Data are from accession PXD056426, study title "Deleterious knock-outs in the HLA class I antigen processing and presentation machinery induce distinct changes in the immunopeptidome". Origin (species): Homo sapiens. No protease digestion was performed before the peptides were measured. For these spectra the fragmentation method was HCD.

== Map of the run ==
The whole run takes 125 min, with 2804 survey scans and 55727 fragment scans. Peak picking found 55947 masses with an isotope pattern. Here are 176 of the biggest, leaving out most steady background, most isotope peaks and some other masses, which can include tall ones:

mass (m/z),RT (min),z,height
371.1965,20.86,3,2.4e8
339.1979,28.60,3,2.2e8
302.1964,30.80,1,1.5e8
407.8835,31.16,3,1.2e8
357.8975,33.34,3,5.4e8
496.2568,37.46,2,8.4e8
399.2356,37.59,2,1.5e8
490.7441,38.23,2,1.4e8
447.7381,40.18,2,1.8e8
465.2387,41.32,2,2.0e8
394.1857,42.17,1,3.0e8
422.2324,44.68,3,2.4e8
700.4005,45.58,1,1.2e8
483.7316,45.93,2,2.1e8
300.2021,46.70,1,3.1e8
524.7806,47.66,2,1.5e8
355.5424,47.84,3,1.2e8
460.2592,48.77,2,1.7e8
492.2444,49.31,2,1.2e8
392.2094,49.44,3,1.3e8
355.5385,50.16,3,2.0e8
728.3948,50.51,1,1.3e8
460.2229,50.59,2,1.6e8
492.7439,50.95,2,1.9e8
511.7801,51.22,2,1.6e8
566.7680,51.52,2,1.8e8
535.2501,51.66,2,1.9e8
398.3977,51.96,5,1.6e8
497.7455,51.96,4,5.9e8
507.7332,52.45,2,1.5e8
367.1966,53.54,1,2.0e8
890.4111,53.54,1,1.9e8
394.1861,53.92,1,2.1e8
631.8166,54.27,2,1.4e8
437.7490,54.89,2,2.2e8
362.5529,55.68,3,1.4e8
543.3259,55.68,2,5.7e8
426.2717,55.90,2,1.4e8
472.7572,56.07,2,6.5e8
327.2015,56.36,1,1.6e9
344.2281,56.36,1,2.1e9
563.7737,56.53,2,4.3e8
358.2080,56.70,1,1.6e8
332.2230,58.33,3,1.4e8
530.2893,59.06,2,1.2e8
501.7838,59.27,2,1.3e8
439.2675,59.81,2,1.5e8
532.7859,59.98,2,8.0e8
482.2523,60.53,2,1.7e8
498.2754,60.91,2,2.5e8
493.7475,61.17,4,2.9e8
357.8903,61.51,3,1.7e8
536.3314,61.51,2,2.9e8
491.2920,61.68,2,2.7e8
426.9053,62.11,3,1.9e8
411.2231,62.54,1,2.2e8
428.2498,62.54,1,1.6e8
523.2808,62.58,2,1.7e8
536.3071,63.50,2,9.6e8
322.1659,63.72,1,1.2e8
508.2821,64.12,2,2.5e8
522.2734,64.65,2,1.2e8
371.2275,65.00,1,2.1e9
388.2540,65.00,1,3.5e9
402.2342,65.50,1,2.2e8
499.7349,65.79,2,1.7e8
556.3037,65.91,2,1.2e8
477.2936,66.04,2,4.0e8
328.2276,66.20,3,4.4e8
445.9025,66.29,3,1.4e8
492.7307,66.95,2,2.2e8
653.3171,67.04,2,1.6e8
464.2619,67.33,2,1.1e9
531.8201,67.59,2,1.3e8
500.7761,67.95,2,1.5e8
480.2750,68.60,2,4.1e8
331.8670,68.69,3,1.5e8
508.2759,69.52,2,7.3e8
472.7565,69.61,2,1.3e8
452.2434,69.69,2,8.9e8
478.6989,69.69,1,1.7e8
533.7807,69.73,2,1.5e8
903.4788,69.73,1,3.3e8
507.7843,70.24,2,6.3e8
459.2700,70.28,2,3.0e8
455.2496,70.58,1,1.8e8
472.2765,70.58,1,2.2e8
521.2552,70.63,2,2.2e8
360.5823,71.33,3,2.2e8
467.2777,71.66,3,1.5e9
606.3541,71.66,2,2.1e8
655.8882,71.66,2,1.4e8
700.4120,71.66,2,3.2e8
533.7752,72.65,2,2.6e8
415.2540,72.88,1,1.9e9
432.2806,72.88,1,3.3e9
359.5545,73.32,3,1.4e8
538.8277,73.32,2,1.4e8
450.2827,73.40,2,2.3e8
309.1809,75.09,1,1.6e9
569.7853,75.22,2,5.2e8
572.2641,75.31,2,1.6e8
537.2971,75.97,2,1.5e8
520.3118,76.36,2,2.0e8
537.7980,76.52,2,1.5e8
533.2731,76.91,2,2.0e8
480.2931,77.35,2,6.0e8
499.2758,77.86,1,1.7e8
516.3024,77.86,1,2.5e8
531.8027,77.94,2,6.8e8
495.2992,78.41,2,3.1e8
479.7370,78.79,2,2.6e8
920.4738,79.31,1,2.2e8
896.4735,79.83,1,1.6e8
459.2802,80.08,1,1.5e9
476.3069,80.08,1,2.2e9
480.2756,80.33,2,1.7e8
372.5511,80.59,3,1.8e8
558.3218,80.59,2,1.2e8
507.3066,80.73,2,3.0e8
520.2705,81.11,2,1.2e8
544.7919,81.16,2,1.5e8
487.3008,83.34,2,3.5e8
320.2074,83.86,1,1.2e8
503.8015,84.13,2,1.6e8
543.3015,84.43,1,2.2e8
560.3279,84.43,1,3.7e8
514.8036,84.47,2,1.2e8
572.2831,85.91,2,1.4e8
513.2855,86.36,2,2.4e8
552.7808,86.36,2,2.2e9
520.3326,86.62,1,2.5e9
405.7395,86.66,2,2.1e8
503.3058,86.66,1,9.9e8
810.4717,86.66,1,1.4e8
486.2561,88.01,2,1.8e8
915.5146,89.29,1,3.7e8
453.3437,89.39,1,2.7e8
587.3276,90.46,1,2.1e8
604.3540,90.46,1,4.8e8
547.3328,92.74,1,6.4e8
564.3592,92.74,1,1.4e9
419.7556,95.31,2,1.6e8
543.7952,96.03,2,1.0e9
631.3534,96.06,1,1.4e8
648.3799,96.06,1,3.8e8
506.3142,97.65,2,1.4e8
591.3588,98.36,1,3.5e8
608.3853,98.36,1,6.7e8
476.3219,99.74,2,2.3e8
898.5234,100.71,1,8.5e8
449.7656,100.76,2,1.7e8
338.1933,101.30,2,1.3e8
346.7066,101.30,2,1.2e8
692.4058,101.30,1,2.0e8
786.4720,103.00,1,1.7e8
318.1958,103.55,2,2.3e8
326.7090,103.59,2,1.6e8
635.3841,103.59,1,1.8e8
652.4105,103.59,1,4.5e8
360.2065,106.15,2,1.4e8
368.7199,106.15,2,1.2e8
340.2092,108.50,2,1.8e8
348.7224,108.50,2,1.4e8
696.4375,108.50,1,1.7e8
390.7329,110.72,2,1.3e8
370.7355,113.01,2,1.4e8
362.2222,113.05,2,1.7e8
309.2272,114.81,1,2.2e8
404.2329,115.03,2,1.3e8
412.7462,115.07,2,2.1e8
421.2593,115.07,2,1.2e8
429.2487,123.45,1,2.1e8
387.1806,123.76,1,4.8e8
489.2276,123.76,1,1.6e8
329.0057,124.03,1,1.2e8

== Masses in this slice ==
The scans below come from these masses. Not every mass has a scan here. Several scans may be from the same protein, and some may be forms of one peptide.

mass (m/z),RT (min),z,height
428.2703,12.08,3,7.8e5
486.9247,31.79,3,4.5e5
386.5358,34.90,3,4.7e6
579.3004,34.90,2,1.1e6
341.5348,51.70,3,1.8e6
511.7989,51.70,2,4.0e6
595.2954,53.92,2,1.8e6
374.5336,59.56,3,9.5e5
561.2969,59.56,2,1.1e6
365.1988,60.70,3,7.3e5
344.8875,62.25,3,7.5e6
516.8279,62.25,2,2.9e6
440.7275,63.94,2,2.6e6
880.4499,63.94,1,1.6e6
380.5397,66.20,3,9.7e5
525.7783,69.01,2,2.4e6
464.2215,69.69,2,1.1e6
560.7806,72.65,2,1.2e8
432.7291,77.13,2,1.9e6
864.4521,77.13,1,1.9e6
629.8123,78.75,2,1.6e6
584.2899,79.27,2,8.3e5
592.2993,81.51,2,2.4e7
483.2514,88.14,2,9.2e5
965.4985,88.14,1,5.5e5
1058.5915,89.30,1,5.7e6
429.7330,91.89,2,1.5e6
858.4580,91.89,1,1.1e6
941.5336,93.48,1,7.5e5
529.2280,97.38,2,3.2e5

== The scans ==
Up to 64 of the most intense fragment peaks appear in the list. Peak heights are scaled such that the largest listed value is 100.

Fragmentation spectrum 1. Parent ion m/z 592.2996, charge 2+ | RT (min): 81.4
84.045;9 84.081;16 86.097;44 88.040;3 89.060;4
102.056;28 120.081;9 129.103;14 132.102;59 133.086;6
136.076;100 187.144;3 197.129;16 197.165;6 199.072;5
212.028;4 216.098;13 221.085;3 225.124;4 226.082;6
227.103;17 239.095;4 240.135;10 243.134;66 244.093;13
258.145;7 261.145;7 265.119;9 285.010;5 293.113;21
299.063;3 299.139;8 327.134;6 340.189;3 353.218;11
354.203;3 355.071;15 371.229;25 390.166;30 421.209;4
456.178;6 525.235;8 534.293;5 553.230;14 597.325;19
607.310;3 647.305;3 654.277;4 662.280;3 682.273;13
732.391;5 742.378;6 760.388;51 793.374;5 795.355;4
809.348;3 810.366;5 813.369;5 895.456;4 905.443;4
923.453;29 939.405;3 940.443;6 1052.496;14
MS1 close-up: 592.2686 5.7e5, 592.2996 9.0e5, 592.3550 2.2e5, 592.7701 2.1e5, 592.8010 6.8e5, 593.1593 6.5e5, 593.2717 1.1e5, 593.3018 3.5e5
Marked peaks: 132.102 = y1; 261.145 = y2; 813.369 = y6; 258.145 = b2; 371.229 = b3; 597.325 = b5; 760.388 = b6; 923.453 = b7; 1052.496 = b8; 243.134 = y2-H2O; 795.355 = y6-H2O; 240.135 = b2-H2O; 353.218 = b3-H2O; 354.203 = b3-NH3; 742.378 = b6-H2O; 905.443 = b7-H2O; 732.391 = a6; 895.456 = a7; 227.103 = int PE; 265.119 = int EY-CO; 293.113 = int EY; 299.139 = int YY-CO; 327.134 = int YY; 340.189 = int ELP; 390.166 = int PEY; 456.178 = int EYY; 553.230 = int PEYY; 682.273 = int PEYYE; 84.045 = E-H2O immonium; 84.081 = K-NH3 immonium; 86.097 = L/I immonium; 102.056 = E immonium; 136.076 = Y immonium
Candidate sequences:
1. KELPEYYEL (confidence 99%)
Source protein: SWI/SNF-related matrix-associated actin-dependent regulator of chromatin subfamily A member 4 (SMARCA4, P51532) (or a close relative)

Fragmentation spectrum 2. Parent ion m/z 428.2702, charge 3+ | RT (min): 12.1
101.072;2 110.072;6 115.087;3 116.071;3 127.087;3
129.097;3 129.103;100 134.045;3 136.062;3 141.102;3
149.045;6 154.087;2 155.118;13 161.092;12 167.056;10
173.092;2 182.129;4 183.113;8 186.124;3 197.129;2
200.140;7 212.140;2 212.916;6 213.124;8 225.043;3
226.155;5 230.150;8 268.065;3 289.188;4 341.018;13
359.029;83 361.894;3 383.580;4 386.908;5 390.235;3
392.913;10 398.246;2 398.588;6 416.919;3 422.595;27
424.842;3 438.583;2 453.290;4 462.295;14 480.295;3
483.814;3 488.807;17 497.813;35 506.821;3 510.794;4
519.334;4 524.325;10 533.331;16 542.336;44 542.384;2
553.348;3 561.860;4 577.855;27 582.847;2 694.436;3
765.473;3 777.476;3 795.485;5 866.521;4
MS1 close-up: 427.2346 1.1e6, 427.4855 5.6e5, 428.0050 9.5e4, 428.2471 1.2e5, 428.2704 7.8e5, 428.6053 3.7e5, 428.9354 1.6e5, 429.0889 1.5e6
Marked peaks: 161.092 = y2; 289.188 = y3; 390.235 = y4; 542.336 = y10(2+); 361.894 = y10(3+); 577.855 = y11(2+); 200.140 = b2; 453.290 = b4; 497.813 = b9(2+); 561.860 = b10(2+); 533.331 = y10-H2O(2+); 182.129 = b2-H2O; 183.113 = b2-NH3; 488.807 = b9-H2O(2+); 553.348 = b10-NH3(2+); 422.595 = parent-NH3(3+); 694.436 = int PRKQLA; 101.072 = Q immonium
Candidate sequences:
1. KAPRKQLATKAA (confidence 99%)
Source protein: Histone H3.2 (H3C15, Q71DI3) (or a close relative)

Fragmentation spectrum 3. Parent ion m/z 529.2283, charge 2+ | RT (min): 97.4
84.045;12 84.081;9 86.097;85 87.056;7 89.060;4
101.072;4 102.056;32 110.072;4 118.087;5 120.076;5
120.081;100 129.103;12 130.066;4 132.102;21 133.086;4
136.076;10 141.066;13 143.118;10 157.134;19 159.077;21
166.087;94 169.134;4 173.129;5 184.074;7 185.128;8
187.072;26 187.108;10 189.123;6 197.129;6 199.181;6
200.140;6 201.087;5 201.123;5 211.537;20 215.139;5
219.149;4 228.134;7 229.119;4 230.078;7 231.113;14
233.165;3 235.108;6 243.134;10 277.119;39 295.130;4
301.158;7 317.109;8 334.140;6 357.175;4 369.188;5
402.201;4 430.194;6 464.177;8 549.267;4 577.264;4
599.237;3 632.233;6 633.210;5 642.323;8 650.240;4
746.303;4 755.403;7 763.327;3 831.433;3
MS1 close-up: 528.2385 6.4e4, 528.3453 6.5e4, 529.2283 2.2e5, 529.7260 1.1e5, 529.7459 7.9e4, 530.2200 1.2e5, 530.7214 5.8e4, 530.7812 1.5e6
Marked peaks: 166.087 = y1; 295.130 = y2; 187.072 = b2; 334.140 = b3; 650.240 = b6; 763.327 = b7; 277.119 = y2-H2O; 632.233 = b6-H2O; 633.210 = b6-NH3; 746.303 = b7-NH3; 159.077 = a2; 200.140 = int NI-CO; 215.139 = int IE-CO; 228.134 = int NI; 230.078 = int DN; 235.108 = int FS; 243.134 = int IE; 317.109 = int SDN; 357.175 = int NIE; 430.194 = int SDNI; 464.177 = int FSDN; 84.045 = E-H2O immonium; 86.097 = L/I immonium; 87.056 = N immonium; 102.056 = E immonium; 120.081 = F immonium
Candidate sequences:
1. GEFSDNIEF (confidence 98%)
Source protein: Nuclear pore complex protein Nup107 (NUP107, P57740)

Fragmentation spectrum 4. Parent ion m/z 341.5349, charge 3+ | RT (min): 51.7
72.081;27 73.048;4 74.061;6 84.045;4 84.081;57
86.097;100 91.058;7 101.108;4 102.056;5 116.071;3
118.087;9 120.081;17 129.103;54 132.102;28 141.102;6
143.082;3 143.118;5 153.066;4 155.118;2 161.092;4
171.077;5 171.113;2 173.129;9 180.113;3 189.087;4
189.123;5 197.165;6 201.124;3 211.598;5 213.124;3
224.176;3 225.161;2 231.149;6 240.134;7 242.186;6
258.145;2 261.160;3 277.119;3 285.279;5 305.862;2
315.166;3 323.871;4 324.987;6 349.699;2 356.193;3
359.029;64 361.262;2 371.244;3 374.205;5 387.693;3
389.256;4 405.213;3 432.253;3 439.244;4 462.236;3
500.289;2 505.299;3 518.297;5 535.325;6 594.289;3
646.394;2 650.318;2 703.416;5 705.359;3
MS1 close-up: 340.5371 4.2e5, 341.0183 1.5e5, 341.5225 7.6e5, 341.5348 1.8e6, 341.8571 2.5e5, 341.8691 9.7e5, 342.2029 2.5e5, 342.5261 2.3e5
Marked peaks: 132.102 = y1; 189.123 = y2; 505.299 = y5; 242.186 = b2; 389.256 = b3; 518.297 = b4; 646.394 = b5; 171.113 = y2-H2O; 224.176 = b2-H2O; 225.161 = b2-NH3; 371.244 = b3-H2O; 500.289 = b4-H2O; 101.108 = a1; 361.262 = a3; 374.205 = int KSTG; 405.213 = int FEK; 74.061 = T immonium; 84.045 = E-H2O immonium; 84.081 = K-NH3 immonium; 86.097 = L/I immonium; 102.056 = E immonium; 120.081 = F immonium
Candidate sequences:
1. KLFEKSTGL (confidence 99%)
Source protein: Centromere protein R (ITGB3BP, Q13352)

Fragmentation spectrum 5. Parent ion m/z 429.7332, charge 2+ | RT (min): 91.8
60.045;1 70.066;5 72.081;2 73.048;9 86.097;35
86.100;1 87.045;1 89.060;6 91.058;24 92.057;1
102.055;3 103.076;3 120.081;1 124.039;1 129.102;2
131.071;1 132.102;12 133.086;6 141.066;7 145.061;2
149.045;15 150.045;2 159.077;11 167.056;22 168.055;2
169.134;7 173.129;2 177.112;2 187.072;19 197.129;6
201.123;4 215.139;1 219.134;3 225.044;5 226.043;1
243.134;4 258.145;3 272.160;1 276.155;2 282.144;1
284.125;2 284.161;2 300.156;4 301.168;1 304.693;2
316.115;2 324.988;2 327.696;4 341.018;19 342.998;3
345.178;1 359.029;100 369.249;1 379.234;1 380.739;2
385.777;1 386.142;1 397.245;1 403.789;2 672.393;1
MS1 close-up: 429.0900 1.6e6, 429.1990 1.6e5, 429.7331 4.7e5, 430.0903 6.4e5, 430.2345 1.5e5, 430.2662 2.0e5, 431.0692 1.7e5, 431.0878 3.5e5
Marked peaks: 132.102 = y1; 219.134 = y2; 276.155 = y3; 672.393 = y7; 187.072 = b2; 284.125 = b3; 201.123 = y2-H2O; 258.145 = y3-H2O; 159.077 = a2; 284.161 = int PVS; 345.178 = int SLGS; 397.245 = int PVSL; 60.045 = S immonium; 70.066 = P immonium; 72.081 = V immonium; 86.097 = L/I immonium; 102.055 = E immonium
Candidate sequences:
1. GEPVSLGSL (confidence 95%)
Source protein: Glutathione peroxidase 1 (GPX1, P07203)

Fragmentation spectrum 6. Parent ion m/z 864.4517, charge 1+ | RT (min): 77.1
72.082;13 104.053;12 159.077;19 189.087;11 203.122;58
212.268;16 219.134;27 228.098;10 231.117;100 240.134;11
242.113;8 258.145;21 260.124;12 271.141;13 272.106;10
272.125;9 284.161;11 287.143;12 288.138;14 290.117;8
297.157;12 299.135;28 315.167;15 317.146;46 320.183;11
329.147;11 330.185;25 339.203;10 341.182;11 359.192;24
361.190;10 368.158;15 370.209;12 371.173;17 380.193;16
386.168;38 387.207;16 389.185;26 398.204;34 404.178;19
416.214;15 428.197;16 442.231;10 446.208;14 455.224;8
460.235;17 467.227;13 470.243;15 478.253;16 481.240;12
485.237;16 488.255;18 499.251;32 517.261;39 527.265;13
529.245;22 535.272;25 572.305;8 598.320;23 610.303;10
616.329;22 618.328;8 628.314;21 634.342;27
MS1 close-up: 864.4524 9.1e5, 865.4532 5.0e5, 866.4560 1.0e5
Marked peaks: 219.134 = y2; 320.183 = y3; 478.253 = y5; 535.272 = y6; 634.342 = y7; 231.117 = b2; 330.185 = b3; 387.207 = b4; 488.255 = b5; 359.192 = y4-H2O; 517.261 = y6-H2O; 616.329 = y7-H2O; 470.243 = b5-H2O; 527.265 = b6-H2O; 628.314 = b7-H2O; 203.122 = a2; 159.077 = int GT; 189.087 = int TS; 240.134 = int VGT-H2O; 242.113 = int TGT-H2O; 258.145 = int VGT; 260.124 = int TGT; 315.167 = int VGTG; 317.146 = int GTGT; 72.082 = V immonium; 104.053 = M immonium
Candidate sequences:
1. MVVGTGTSL (confidence 99%)
Source protein: Dolichyl-diphosphooligosaccharide--protein glycosyltransferase subunit KCP2 (KRTCAP2, Q8N6L1)

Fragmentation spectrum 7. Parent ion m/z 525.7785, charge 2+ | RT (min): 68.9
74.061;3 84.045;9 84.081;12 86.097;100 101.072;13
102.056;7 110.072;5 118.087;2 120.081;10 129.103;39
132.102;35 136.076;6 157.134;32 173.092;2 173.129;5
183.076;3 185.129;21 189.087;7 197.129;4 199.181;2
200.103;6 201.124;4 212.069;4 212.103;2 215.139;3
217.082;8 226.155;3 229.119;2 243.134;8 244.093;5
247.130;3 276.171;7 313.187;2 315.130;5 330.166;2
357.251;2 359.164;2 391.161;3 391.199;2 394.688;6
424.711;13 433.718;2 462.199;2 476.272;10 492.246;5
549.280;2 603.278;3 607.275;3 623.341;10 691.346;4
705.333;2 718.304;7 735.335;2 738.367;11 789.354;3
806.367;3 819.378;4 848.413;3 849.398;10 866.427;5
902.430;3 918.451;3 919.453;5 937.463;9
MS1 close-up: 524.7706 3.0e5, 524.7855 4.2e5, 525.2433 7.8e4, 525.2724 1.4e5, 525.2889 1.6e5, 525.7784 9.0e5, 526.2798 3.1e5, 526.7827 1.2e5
Marked peaks: 132.102 = y1; 247.130 = y2; 476.272 = y4; 623.341 = y5; 738.367 = y6; 866.427 = y7; 433.718 = y7(2+); 937.463 = y8; 185.129 = b2; 313.187 = b3; 919.453 = b8; 229.119 = y2-H2O; 330.166 = y3-H2O; 848.413 = y7-H2O; 849.398 = y7-NH3; 424.711 = y7-H2O(2+); 902.430 = b8-NH3; 157.134 = a2; 189.087 = int TD-CO; 200.103 = int AQ; 217.082 = int TD; 244.093 = int QD; 276.171 = int FK; 315.130 = int AQD; 391.161 = int QDF; 391.199 = int DFK; 462.199 = int AQDF; 492.246 = int DFKT; 74.061 = T immonium; 84.045 = Q-NH3 immonium; 84.081 = K-NH3 immonium; 86.097 = L/I immonium; 101.072 = Q immonium; 120.081 = F immonium
Candidate sequences:
1. IAQDFKTDL (confidence 99%)
Source protein: Histone H3.2 (H3C15, Q71DI3) (or a close relative)

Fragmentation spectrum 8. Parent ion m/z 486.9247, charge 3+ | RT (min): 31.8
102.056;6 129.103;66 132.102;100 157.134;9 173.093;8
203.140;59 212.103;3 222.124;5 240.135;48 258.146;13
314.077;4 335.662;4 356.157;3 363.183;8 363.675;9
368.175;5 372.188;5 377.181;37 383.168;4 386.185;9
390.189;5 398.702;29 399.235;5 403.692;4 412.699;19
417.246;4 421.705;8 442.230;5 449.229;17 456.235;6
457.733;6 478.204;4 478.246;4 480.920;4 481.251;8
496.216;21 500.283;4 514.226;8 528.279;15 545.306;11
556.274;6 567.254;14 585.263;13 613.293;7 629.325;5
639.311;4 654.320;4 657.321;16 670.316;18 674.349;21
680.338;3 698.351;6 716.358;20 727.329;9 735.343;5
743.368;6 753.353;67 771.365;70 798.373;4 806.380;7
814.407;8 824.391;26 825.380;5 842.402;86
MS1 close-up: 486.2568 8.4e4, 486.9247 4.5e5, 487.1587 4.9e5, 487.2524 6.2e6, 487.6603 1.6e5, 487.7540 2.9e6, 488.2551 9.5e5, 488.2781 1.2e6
Marked peaks: 132.102 = y1; 417.246 = y3; 545.306 = y4; 674.349 = y5; 399.235 = b3; 528.279 = b4; 657.321 = b5; 457.733 = b7(2+); 639.311 = b5-H2O; 500.283 = a4; 629.325 = a5; 480.920 = parent-H2O(3+); 481.251 = parent-NH3(3+); 102.056 = E immonium
Candidate sequences:
1. RELEEKEQERL (confidence 99%)
Source protein: Kinesin-like protein KIF3A (KIF3A, Q9Y496)
Likely interfering peptide: KEPSGGGGTAL [z=2] - 203.140 = y2; 258.146 = b2; 442.230 = b4; 556.274 = b6; 613.293 = b7; 670.316 = b8; 716.358 = y9; 771.365 = b9; 842.402 = b10

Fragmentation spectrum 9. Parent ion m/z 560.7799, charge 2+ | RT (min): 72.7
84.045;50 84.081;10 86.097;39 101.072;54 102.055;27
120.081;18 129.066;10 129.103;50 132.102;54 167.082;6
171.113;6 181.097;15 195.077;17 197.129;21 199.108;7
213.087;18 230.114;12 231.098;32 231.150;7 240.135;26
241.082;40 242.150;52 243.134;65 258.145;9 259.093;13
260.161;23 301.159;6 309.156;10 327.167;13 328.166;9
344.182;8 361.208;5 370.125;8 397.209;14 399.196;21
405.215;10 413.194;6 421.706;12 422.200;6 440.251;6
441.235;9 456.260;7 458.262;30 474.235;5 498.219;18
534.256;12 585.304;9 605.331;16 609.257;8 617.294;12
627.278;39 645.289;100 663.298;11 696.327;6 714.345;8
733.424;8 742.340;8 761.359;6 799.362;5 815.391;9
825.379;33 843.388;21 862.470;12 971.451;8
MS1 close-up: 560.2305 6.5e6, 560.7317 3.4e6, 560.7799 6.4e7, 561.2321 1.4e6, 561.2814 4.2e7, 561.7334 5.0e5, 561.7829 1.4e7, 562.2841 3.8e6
Marked peaks: 132.102 = y1; 260.161 = y2; 361.208 = y3; 458.262 = y4; 605.331 = y5; 733.424 = y6; 862.470 = y7; 259.093 = b2; 663.298 = b5; 242.150 = y2-H2O; 243.134 = y2-NH3; 344.182 = y3-NH3; 440.251 = y4-H2O; 441.235 = y4-NH3; 241.082 = b2-H2O; 370.125 = b3-H2O; 498.219 = b4-H2O; 645.289 = b5-H2O; 742.340 = b6-H2O; 843.388 = b7-H2O; 422.200 = b7-H2O(2+); 971.451 = b8-H2O; 102.055 = a1; 231.098 = a2; 171.113 = int PT-CO; 181.097 = int PT-H2O; 199.108 = int PT; 230.114 = int TQ; 240.135 = int EK-H2O; 258.145 = int EK; 309.156 = int PTQ-H2O; 327.167 = int PTQ; 405.215 = int EKF; 474.235 = int FPTQ; 534.256 = int EEKF; 84.045 = E-H2O immonium; 84.081 = K-NH3 immonium; 86.097 = L/I immonium; 101.072 = Q immonium; 120.081 = F immonium
Candidate sequences:
1. EEEKFPTQL (confidence 99%)
Source protein: WD40 repeat-containing protein SMU1 (SMU1, Q2TAY7)

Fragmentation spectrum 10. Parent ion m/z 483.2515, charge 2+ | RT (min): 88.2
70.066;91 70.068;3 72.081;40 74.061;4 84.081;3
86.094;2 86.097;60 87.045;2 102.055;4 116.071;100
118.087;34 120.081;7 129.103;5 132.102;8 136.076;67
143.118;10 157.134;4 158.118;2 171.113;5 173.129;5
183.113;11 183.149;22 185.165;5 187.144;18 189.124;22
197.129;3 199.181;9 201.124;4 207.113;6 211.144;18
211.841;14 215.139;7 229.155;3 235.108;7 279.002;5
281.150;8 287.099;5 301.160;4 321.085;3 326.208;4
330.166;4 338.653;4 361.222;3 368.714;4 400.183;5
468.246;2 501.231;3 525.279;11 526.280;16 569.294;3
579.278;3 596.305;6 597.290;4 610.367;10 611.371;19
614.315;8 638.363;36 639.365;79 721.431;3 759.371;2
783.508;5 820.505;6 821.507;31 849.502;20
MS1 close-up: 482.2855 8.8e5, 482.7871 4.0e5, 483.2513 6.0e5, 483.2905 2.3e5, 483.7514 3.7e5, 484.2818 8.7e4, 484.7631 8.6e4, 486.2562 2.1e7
Marked peaks: 118.087 = y1; 189.124 = y2; 215.139 = b2; 330.166 = b3; 501.231 = b5; 614.315 = b6; 171.113 = y2-H2O; 197.129 = b2-H2O; 596.305 = b6-H2O; 597.290 = b6-NH3; 759.371 = b7-H2O; 74.061 = a1; 187.144 = a2; 287.099 = int DGN; 400.183 = int LDGN; 72.081 = V immonium; 86.097 = L/I immonium; 136.076 = Y immonium
Candidate sequences:
1. TLDGNLYAV (confidence 99%)
Source protein: Kelch-like protein 17 (KLHL17, Q6TDP4)

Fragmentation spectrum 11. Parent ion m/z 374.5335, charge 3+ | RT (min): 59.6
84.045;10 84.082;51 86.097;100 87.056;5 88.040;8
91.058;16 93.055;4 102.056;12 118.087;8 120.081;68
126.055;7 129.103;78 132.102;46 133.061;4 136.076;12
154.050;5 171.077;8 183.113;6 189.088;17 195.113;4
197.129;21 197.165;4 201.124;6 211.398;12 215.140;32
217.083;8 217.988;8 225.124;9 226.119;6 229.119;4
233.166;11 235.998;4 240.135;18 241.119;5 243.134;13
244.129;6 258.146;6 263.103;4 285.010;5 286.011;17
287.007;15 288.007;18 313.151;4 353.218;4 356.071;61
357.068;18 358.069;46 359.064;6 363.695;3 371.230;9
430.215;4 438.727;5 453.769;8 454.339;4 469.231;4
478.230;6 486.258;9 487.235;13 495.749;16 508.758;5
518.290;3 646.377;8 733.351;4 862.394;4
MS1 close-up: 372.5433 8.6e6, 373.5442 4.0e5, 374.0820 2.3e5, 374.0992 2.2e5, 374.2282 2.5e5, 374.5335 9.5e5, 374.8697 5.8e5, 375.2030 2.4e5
Marked peaks: 132.102 = y1; 258.146 = b2; 371.230 = b3; 486.258 = b4; 438.727 = b7(2+); 495.749 = b8(2+); 229.119 = y2-NH3; 733.351 = y6-H2O; 240.135 = b2-H2O; 241.119 = b2-NH3; 353.218 = b3-H2O; 469.231 = b4-NH3; 430.215 = b7-NH3(2+); 487.235 = b8-NH3(2+); 84.045 = E-H2O immonium; 84.082 = K-NH3 immonium; 86.097 = L/I immonium; 87.056 = N immonium; 88.040 = D immonium; 102.056 = E immonium; 120.081 = F immonium
Candidate sequences:
1. KELDKFDNL (confidence 99%)
Source protein: Protein PRRC2C (PRRC2C, Q9Y520)

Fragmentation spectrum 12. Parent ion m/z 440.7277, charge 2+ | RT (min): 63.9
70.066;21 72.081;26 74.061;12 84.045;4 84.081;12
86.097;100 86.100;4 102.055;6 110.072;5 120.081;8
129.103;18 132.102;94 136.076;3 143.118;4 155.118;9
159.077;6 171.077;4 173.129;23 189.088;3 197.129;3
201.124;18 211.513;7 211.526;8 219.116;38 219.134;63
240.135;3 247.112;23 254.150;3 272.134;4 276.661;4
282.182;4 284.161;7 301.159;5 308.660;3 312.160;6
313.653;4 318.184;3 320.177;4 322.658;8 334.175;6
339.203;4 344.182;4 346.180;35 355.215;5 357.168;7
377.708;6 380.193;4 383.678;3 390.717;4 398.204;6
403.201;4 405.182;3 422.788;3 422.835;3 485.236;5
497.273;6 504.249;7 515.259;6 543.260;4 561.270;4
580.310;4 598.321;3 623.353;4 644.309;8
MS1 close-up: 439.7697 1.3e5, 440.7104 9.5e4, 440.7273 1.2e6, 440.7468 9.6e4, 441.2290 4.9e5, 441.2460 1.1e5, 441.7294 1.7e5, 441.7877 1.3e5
Compared with scan 6, this peptide measures about 16.00 Da heavier. Shared peaks include scan 6's y2. Moved by the same mass: that scan's b2 to 247.112, b3 to 346.180, b4 to 403.201, b5 to 504.249.
Marked peaks: 132.102 = y1; 219.134 = y2; 247.112 = b2; 346.180 = b3; 403.201 = b4; 504.249 = b5; 561.270 = b6; 201.124 = y2-H2O; 282.182 = b3-CH4SO; 339.203 = b4-CH4SO; 497.273 = b6-CH4SO; 543.260 = b6-H2O; 598.321 = b7-CH4SO; 644.309 = b7-H2O; 219.116 = a2; 318.184 = a3; 159.077 = int GT; 171.077 = int TS-H2O; 189.088 = int TS; 72.081 = V immonium; 74.061 = T immonium; 86.097 = L/I immonium
Candidate sequences:
1. M[Oxidation]VVGTGTSL (confidence 99%)
Source protein: Dolichyl-diphosphooligosaccharide--protein glycosyltransferase subunit KCP2 (KRTCAP2, Q8N6L1)

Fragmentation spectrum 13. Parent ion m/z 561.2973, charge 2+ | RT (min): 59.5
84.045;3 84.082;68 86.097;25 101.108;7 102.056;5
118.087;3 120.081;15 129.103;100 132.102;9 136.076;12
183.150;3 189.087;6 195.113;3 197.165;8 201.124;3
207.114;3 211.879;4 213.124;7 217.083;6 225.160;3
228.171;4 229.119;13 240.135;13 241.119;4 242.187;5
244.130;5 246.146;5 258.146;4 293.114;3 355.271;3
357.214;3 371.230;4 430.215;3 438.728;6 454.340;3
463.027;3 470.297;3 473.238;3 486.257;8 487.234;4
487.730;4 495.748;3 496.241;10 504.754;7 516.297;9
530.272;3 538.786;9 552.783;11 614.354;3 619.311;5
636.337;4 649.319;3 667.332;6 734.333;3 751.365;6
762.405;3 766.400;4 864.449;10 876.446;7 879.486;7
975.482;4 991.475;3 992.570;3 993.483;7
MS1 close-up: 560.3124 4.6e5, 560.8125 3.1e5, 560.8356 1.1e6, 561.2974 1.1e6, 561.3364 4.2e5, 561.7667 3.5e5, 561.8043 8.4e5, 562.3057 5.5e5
The same neutral mass as scan 11, at another charge and at about the same time. Shared peaks include that scan's b2, b3, b4, b7(2+), b8(2+) and y1.
Marked peaks: 132.102 = y1; 246.146 = y2; 636.337 = y5; 751.365 = y6; 864.449 = y7; 258.146 = b2; 371.230 = b3; 486.257 = b4; 614.354 = b5; 876.446 = b7; 438.728 = b7(2+); 495.748 = b8(2+); 229.119 = y2-NH3; 619.311 = y5-NH3; 734.333 = y6-NH3; 975.482 = y8-H2O; 240.135 = b2-H2O; 241.119 = b2-NH3; 430.215 = b7-NH3(2+); 487.234 = b8-NH3(2+); 101.108 = a1; 552.783 = parent-NH3(2+); 357.214 = int LDK; 84.045 = E-H2O immonium; 84.082 = K-NH3 immonium; 86.097 = L/I immonium; 102.056 = E immonium; 120.081 = F immonium
Candidate sequences:
1. KELDKFDNL (confidence 99%)
Source protein: Protein PRRC2C (PRRC2C, Q9Y520)
Likely interfering peptide: KLIVKEYEV [z=2] - 118.087 = y1; 242.187 = b2; 355.271 = b3; 454.340 = b4; 667.332 = y5; 766.400 = y6; 879.486 = y7; 992.570 = y8

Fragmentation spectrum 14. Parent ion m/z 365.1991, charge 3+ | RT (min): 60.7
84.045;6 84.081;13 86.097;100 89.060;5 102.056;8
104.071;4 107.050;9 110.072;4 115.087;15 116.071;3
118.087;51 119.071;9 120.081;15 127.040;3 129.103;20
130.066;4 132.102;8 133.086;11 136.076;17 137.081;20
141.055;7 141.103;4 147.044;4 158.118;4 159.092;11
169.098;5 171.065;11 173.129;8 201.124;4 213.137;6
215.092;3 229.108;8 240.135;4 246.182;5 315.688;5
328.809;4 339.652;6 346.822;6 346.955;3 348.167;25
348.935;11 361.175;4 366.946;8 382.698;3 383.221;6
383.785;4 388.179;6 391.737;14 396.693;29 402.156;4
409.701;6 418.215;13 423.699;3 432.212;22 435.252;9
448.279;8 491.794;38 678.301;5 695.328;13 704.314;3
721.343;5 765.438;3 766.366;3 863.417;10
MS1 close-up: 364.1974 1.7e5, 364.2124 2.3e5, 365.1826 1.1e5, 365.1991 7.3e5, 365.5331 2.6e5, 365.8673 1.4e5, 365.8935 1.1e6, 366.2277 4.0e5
Marked peaks: 118.087 = y1; 695.328 = b5; 348.167 = b5(2+); 396.693 = b6(2+); 863.417 = b7; 432.212 = b7(2+); 240.135 = b2-H2O; 678.301 = b5-NH3; 339.652 = b5-NH3(2+); 388.179 = b6-NH3(2+); 423.699 = b7-NH3(2+); 141.103 = int PA-CO; 169.098 = int PA; 84.045 = E-H2O immonium; 84.081 = K-NH3 immonium; 86.097 = L/I immonium; 102.056 = E immonium; 110.072 = H immonium; 159.092 = W immonium
Candidate sequences:
1. KEHWNPAIV (confidence 99%)
Source protein: Serine/threonine-protein phosphatase 2A 56 kDa regulatory subunit epsilon isoform (PPP2R5E, Q16537)

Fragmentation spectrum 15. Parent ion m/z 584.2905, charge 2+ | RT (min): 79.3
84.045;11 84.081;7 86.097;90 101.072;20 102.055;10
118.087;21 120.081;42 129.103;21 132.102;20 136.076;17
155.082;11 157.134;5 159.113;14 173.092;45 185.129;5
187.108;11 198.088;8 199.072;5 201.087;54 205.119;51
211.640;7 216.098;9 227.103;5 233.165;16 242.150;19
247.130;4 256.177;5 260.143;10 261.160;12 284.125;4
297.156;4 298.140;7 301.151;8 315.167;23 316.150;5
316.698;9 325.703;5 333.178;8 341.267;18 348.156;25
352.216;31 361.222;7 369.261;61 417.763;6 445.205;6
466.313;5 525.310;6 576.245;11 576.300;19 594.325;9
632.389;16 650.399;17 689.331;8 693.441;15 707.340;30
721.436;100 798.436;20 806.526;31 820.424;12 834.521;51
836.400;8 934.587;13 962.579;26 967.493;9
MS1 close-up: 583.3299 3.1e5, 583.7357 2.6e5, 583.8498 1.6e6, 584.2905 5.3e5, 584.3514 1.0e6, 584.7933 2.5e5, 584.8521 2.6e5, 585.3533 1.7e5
Marked peaks: 132.102 = y1; 247.130 = y2; 576.300 = y5; 707.340 = y6; 820.424 = y7; 967.493 = y8; 201.087 = b2; 348.156 = b3; 316.150 = y3-H2O; 689.331 = y6-H2O; 173.092 = a2; 445.205 = int KNSD; 84.045 = E-H2O immonium; 84.081 = K-NH3 immonium; 86.097 = L/I immonium; 102.055 = E immonium; 120.081 = F immonium
Candidate sequences:
1. AEFLMKNSDL (confidence 99%)
Source protein: SHC SH2 domain-binding protein 1 (SHCBP1, Q8NEM2)
Likely interfering peptide: RVLPPSALQSV [z=2] - 118.087 = y1; 205.119 = y2; 256.177 = b2; 333.178 = y3; 369.261 = b3; 466.313 = b4; 650.399 = b6; 721.436 = b7; 798.436 = y8; 834.521 = b8; 962.579 = b9

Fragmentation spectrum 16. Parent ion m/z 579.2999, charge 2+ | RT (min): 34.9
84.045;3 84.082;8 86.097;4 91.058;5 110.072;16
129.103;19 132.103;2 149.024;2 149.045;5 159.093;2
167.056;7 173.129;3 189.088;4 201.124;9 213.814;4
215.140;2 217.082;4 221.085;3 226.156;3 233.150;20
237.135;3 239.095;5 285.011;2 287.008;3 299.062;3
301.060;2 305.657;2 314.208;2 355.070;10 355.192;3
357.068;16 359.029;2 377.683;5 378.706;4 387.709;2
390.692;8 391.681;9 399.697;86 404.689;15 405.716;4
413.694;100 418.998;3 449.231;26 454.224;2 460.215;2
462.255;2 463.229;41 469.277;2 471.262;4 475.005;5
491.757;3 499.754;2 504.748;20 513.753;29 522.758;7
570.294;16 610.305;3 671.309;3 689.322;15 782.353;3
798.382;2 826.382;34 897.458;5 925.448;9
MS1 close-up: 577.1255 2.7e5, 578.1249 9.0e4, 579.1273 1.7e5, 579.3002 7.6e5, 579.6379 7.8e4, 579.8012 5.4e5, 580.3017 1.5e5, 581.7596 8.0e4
Marked peaks: 132.103 = y1; 233.150 = y2; 469.277 = y4; 471.262 = y8(2+); 217.082 = b2; 460.215 = b4; 689.322 = b6; 826.382 = b7; 413.694 = b7(2+); 925.448 = b8; 463.229 = b8(2+); 513.753 = b9(2+); 215.140 = y2-H2O; 314.208 = y3-H2O; 462.255 = y8-H2O(2+); 671.309 = b6-H2O; 404.689 = b7-H2O(2+); 454.224 = b8-H2O(2+); 504.748 = b9-H2O(2+); 189.088 = a2; 798.382 = a7; 897.458 = a8; 570.294 = parent-H2O(2+); 173.129 = int VT-CO; 201.124 = int VT; 237.135 = int HV; 84.045 = E-H2O immonium; 86.097 = L/I immonium; 110.072 = H immonium
Candidate sequences:
1. SESRQTHVTL (confidence 99%)
Source protein: Kelch-like protein 17 (KLHL17, Q6TDP4)

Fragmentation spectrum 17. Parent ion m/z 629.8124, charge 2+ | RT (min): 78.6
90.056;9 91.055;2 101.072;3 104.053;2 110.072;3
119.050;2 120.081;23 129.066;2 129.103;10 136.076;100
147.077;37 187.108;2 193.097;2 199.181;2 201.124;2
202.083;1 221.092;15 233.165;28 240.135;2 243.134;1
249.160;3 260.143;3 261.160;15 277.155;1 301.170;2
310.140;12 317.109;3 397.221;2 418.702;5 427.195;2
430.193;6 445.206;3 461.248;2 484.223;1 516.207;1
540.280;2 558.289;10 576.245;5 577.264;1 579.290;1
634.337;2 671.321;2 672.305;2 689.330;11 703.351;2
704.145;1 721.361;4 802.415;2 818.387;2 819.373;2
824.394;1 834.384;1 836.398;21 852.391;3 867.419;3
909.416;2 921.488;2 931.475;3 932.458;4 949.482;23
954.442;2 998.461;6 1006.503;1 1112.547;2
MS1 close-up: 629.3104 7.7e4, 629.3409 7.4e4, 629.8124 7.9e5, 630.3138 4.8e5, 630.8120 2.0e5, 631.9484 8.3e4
Marked peaks: 90.056 = y1; 147.077 = y2; 310.140 = y3; 867.419 = y8; 998.461 = y9; 261.160 = b2; 634.337 = b5; 836.398 = b7; 418.702 = b7(2+); 949.482 = b8; 1112.547 = b9; 129.066 = y2-H2O; 818.387 = b7-H2O; 819.373 = b7-NH3; 931.475 = b8-H2O; 932.458 = b8-NH3; 233.165 = a2; 921.488 = a8; 193.097 = int YG-CO; 202.083 = int NS; 221.092 = int YG; 249.160 = int LY-CO; 260.143 = int MK; 277.155 = int LY; 317.109 = int NSD; 430.193 = int NSDL; 445.206 = int KNSD; 104.053 = M immonium; 120.081 = F immonium; 136.076 = Y immonium
Candidate sequences:
1. FLMKNSDLYGA (confidence 99%)
Source protein: SHC SH2 domain-binding protein 1 (SHCBP1, Q8NEM2)

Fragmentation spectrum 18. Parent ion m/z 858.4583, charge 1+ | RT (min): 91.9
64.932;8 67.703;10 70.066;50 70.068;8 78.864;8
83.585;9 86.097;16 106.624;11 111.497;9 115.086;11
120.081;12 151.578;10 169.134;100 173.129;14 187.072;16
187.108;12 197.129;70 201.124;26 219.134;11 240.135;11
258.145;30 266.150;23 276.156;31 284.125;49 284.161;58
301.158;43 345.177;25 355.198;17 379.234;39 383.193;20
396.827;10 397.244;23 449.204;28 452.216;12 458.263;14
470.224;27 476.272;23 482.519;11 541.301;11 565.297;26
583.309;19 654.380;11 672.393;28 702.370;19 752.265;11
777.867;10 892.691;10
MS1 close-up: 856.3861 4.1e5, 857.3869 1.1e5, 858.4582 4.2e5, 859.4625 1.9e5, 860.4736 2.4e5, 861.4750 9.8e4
The same neutral mass as scan 5, at another charge and at about the same time. Recurring here: scan 5's b2, b3, y2, y3 and y7.
Marked peaks: 219.134 = y2; 276.156 = y3; 476.272 = y5; 672.393 = y7; 187.072 = b2; 284.125 = b3; 383.193 = b4; 470.224 = b5; 583.309 = b6; 201.124 = y2-H2O; 258.145 = y3-H2O; 458.263 = y5-H2O; 654.380 = y7-H2O; 452.216 = b5-H2O; 565.297 = b6-H2O; 355.198 = a4; 266.150 = int PVS-H2O; 284.161 = int PVS; 345.177 = int SLGS; 397.244 = int PVSL; 541.301 = int PVSLGS; 70.066 = P immonium; 86.097 = L/I immonium
Candidate sequences:
1. GEPVSLGSL (confidence 99%)
Source protein: Glutathione peroxidase 1 (GPX1, P07203)

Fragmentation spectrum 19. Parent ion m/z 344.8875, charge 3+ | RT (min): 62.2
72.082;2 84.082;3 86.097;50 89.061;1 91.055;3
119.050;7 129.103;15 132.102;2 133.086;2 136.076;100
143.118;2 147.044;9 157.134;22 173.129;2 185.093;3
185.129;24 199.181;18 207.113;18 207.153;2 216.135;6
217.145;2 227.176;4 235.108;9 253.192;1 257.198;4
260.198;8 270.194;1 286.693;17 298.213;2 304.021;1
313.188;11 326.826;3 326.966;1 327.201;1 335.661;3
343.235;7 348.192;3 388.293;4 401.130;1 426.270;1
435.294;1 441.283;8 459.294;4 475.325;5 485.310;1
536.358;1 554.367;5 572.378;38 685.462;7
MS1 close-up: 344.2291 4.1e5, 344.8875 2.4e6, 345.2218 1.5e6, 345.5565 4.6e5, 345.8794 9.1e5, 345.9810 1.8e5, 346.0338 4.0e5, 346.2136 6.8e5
Marked peaks: 459.294 = y4; 572.378 = y5; 286.693 = y5(2+); 685.462 = y6; 343.235 = y6(2+); 435.294 = y8(2+); 348.192 = b3; 129.103 = y1-H2O; 441.283 = y4-H2O; 157.134 = int LA-CO; 185.129 = int LA; 199.181 = int LL-CO; 227.176 = int LL; 298.213 = int LAL; 313.188 = int LQA; 426.270 = int LLQA; 84.082 = K-NH3 immonium; 86.097 = L/I immonium; 136.076 = Y immonium
Candidate sequences:
1. YLALLLQAK (confidence 85%)
2. LAYLGAKVVV (confidence 5%)
More than one peptide fits the precursor and some of the fragments.
Source protein: Metaxin-1 (MTX1, Q13505)

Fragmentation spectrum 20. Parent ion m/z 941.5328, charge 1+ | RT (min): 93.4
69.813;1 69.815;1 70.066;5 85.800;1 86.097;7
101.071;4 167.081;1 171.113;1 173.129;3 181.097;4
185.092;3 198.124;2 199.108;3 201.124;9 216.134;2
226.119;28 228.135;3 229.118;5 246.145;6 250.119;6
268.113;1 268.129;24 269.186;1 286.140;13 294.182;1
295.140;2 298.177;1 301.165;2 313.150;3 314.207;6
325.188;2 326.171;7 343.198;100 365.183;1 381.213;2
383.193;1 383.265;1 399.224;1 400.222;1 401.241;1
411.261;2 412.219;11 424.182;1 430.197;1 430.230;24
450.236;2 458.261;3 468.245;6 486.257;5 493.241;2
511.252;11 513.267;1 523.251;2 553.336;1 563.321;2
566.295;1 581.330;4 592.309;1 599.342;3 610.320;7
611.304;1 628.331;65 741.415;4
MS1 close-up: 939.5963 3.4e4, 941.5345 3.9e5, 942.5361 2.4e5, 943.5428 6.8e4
Marked peaks: 246.145 = y2; 343.198 = y3; 430.230 = y4; 628.331 = y6; 741.415 = y7; 201.124 = b2; 314.207 = b3; 411.261 = b4; 599.342 = b6; 228.135 = y2-H2O; 325.188 = y3-H2O; 412.219 = y4-H2O; 513.267 = y5-H2O; 610.320 = y6-H2O; 611.304 = y6-NH3; 581.330 = b6-H2O; 173.129 = a2; 383.265 = a4; 167.081 = int SP-H2O; 171.113 = int PT-CO; 181.097 = int PT-H2O; 185.092 = int SP; 198.124 = int PQ-CO; 199.108 = int PT; 226.119 = int PQ; 268.129 = int PTS-H2O; 286.140 = int PTS; 295.140 = int SPQ-H2O; 313.150 = int SPQ; 383.193 = int PTSP; 399.224 = int IPTS; 511.252 = int PTSPQ; 70.066 = P immonium; 86.097 = L/I immonium; 101.071 = Q immonium
Candidate sequences:
1. SLIPTSPQV (confidence 99%)
Source protein: Protein Smaug homolog 2 (SAMD4B, Q5PRF9)

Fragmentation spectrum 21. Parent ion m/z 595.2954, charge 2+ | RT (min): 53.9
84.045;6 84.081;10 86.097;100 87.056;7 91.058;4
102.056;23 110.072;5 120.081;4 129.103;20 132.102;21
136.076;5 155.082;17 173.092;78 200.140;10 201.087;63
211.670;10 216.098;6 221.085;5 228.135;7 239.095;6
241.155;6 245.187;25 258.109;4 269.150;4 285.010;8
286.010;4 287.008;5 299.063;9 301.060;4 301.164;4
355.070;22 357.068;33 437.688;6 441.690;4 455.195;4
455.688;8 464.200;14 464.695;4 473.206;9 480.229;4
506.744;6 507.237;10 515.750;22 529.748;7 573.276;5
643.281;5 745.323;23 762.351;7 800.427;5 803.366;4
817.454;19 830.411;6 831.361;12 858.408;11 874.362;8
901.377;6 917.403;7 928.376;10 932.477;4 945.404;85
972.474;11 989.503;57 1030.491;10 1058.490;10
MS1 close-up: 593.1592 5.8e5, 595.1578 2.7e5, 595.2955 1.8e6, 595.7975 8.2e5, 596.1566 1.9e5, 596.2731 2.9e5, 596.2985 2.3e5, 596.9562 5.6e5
Marked peaks: 132.102 = y1; 245.187 = y2; 817.454 = y7; 932.477 = y8; 989.503 = y9; 201.087 = b2; 258.109 = b3; 643.281 = b6; 831.361 = b8; 945.404 = b9; 473.206 = b9(2+); 1058.490 = b10; 529.748 = b10(2+); 800.427 = y7-NH3; 972.474 = y9-NH3; 928.376 = b9-NH3; 464.200 = b9-H2O(2+); 464.695 = b9-NH3(2+); 173.092 = a2; 803.366 = a8; 917.403 = a9; 1030.491 = a10; 200.140 = int NL-CO; 216.098 = int TN; 228.135 = int NL; 84.045 = E-H2O immonium; 86.097 = L/I immonium; 87.056 = N immonium; 102.056 = E immonium
Candidate sequences:
1. AEGDNRSTNLL (confidence 99%)
Source protein: ADP-ribosylation factor-like protein 6-interacting protein 1 (ARL6IP1, Q15041)

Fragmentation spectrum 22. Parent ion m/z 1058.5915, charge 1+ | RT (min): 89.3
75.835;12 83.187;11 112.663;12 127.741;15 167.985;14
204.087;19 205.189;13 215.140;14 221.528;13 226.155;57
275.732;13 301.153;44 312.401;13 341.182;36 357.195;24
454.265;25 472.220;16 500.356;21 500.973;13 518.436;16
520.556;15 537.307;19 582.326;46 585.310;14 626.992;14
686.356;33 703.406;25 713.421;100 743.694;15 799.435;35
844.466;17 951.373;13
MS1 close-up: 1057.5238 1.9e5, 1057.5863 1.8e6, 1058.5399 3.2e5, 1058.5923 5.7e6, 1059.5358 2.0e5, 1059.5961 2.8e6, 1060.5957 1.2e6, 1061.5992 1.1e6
Marked peaks: 713.421 = y6; 844.466 = y7; 215.140 = b2; 686.356 = b6; 799.435 = b7; 341.182 = int PKD; 357.195 = int MPK; 454.265 = int PKDI; 472.220 = int MPKD; 582.326 = int PKDIQ
Candidate sequences:
1. TIMPKDIQL (confidence 95%)
Source protein: Histone H3.2 (H3C15, Q71DI3) (or a close relative)

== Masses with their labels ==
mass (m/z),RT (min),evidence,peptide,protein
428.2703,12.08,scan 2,KAPRKQLATKAA,H3C15 (or a close relative)
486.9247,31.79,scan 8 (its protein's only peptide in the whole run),RELEEKEQERL,KIF3A (rests on one peptide)
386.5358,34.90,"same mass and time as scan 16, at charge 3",SESRQTHVTL,KLHL17
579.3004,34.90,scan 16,SESRQTHVTL,KLHL17
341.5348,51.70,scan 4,KLFEKSTGL,ITGB3BP
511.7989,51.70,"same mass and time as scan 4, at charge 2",KLFEKSTGL,ITGB3BP
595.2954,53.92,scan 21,AEGDNRSTNLL,ARL6IP1
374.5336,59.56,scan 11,KELDKFDNL,PRRC2C
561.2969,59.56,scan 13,KELDKFDNL,PRRC2C
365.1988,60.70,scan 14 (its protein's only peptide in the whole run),KEHWNPAIV,PPP2R5E (rests on one peptide)
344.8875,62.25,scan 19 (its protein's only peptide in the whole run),YLALLLQAK,MTX1 (rests on one peptide)
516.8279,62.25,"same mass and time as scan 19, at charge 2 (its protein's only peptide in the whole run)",YLALLLQAK,MTX1 (rests on one peptide)
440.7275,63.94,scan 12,M[Oxidation]VVGTGTSL,KRTCAP2
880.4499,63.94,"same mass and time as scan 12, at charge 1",M[Oxidation]VVGTGTSL,KRTCAP2
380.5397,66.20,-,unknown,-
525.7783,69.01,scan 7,IAQDFKTDL,H3C15 (or a close relative)
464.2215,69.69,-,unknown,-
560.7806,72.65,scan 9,EEEKFPTQL,SMU1
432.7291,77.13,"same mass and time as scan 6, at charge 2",MVVGTGTSL,KRTCAP2
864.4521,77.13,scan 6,MVVGTGTSL,KRTCAP2
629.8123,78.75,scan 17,FLMKNSDLYGA,SHCBP1
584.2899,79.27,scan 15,AEFLMKNSDL,SHCBP1
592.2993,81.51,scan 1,KELPEYYEL,SMARCA4 (or a close relative)
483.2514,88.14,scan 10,TLDGNLYAV,KLHL17
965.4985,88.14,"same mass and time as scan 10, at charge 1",TLDGNLYAV,KLHL17
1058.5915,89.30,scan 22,TIMPKDIQL,H3C15 (or a close relative)
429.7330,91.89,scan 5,GEPVSLGSL,GPX1
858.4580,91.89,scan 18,GEPVSLGSL,GPX1
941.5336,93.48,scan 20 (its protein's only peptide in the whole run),SLIPTSPQV,SAMD4B (rests on one peptide)
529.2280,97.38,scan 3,GEFSDNIEF,NUP107

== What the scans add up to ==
- Scans 2, 7 and 22: 3 peptides of Histone H3.2 (H3C15, Q71DI3). These scans cover residues 15-26, 75-83 and 119-127 of its 136 residues. Each could also come from a close relative.
- Scans 10 and 16: 2 peptides of Kelch-like protein 17 (KLHL17, Q6TDP4). These scans cover residues 126-135 and 480-488 of its 642 residues.
- Scans 15 and 17: 2 peptides of SHC SH2 domain-binding protein 1 (SHCBP1, Q8NEM2). These scans cover residues 475-487 of its 672 residues.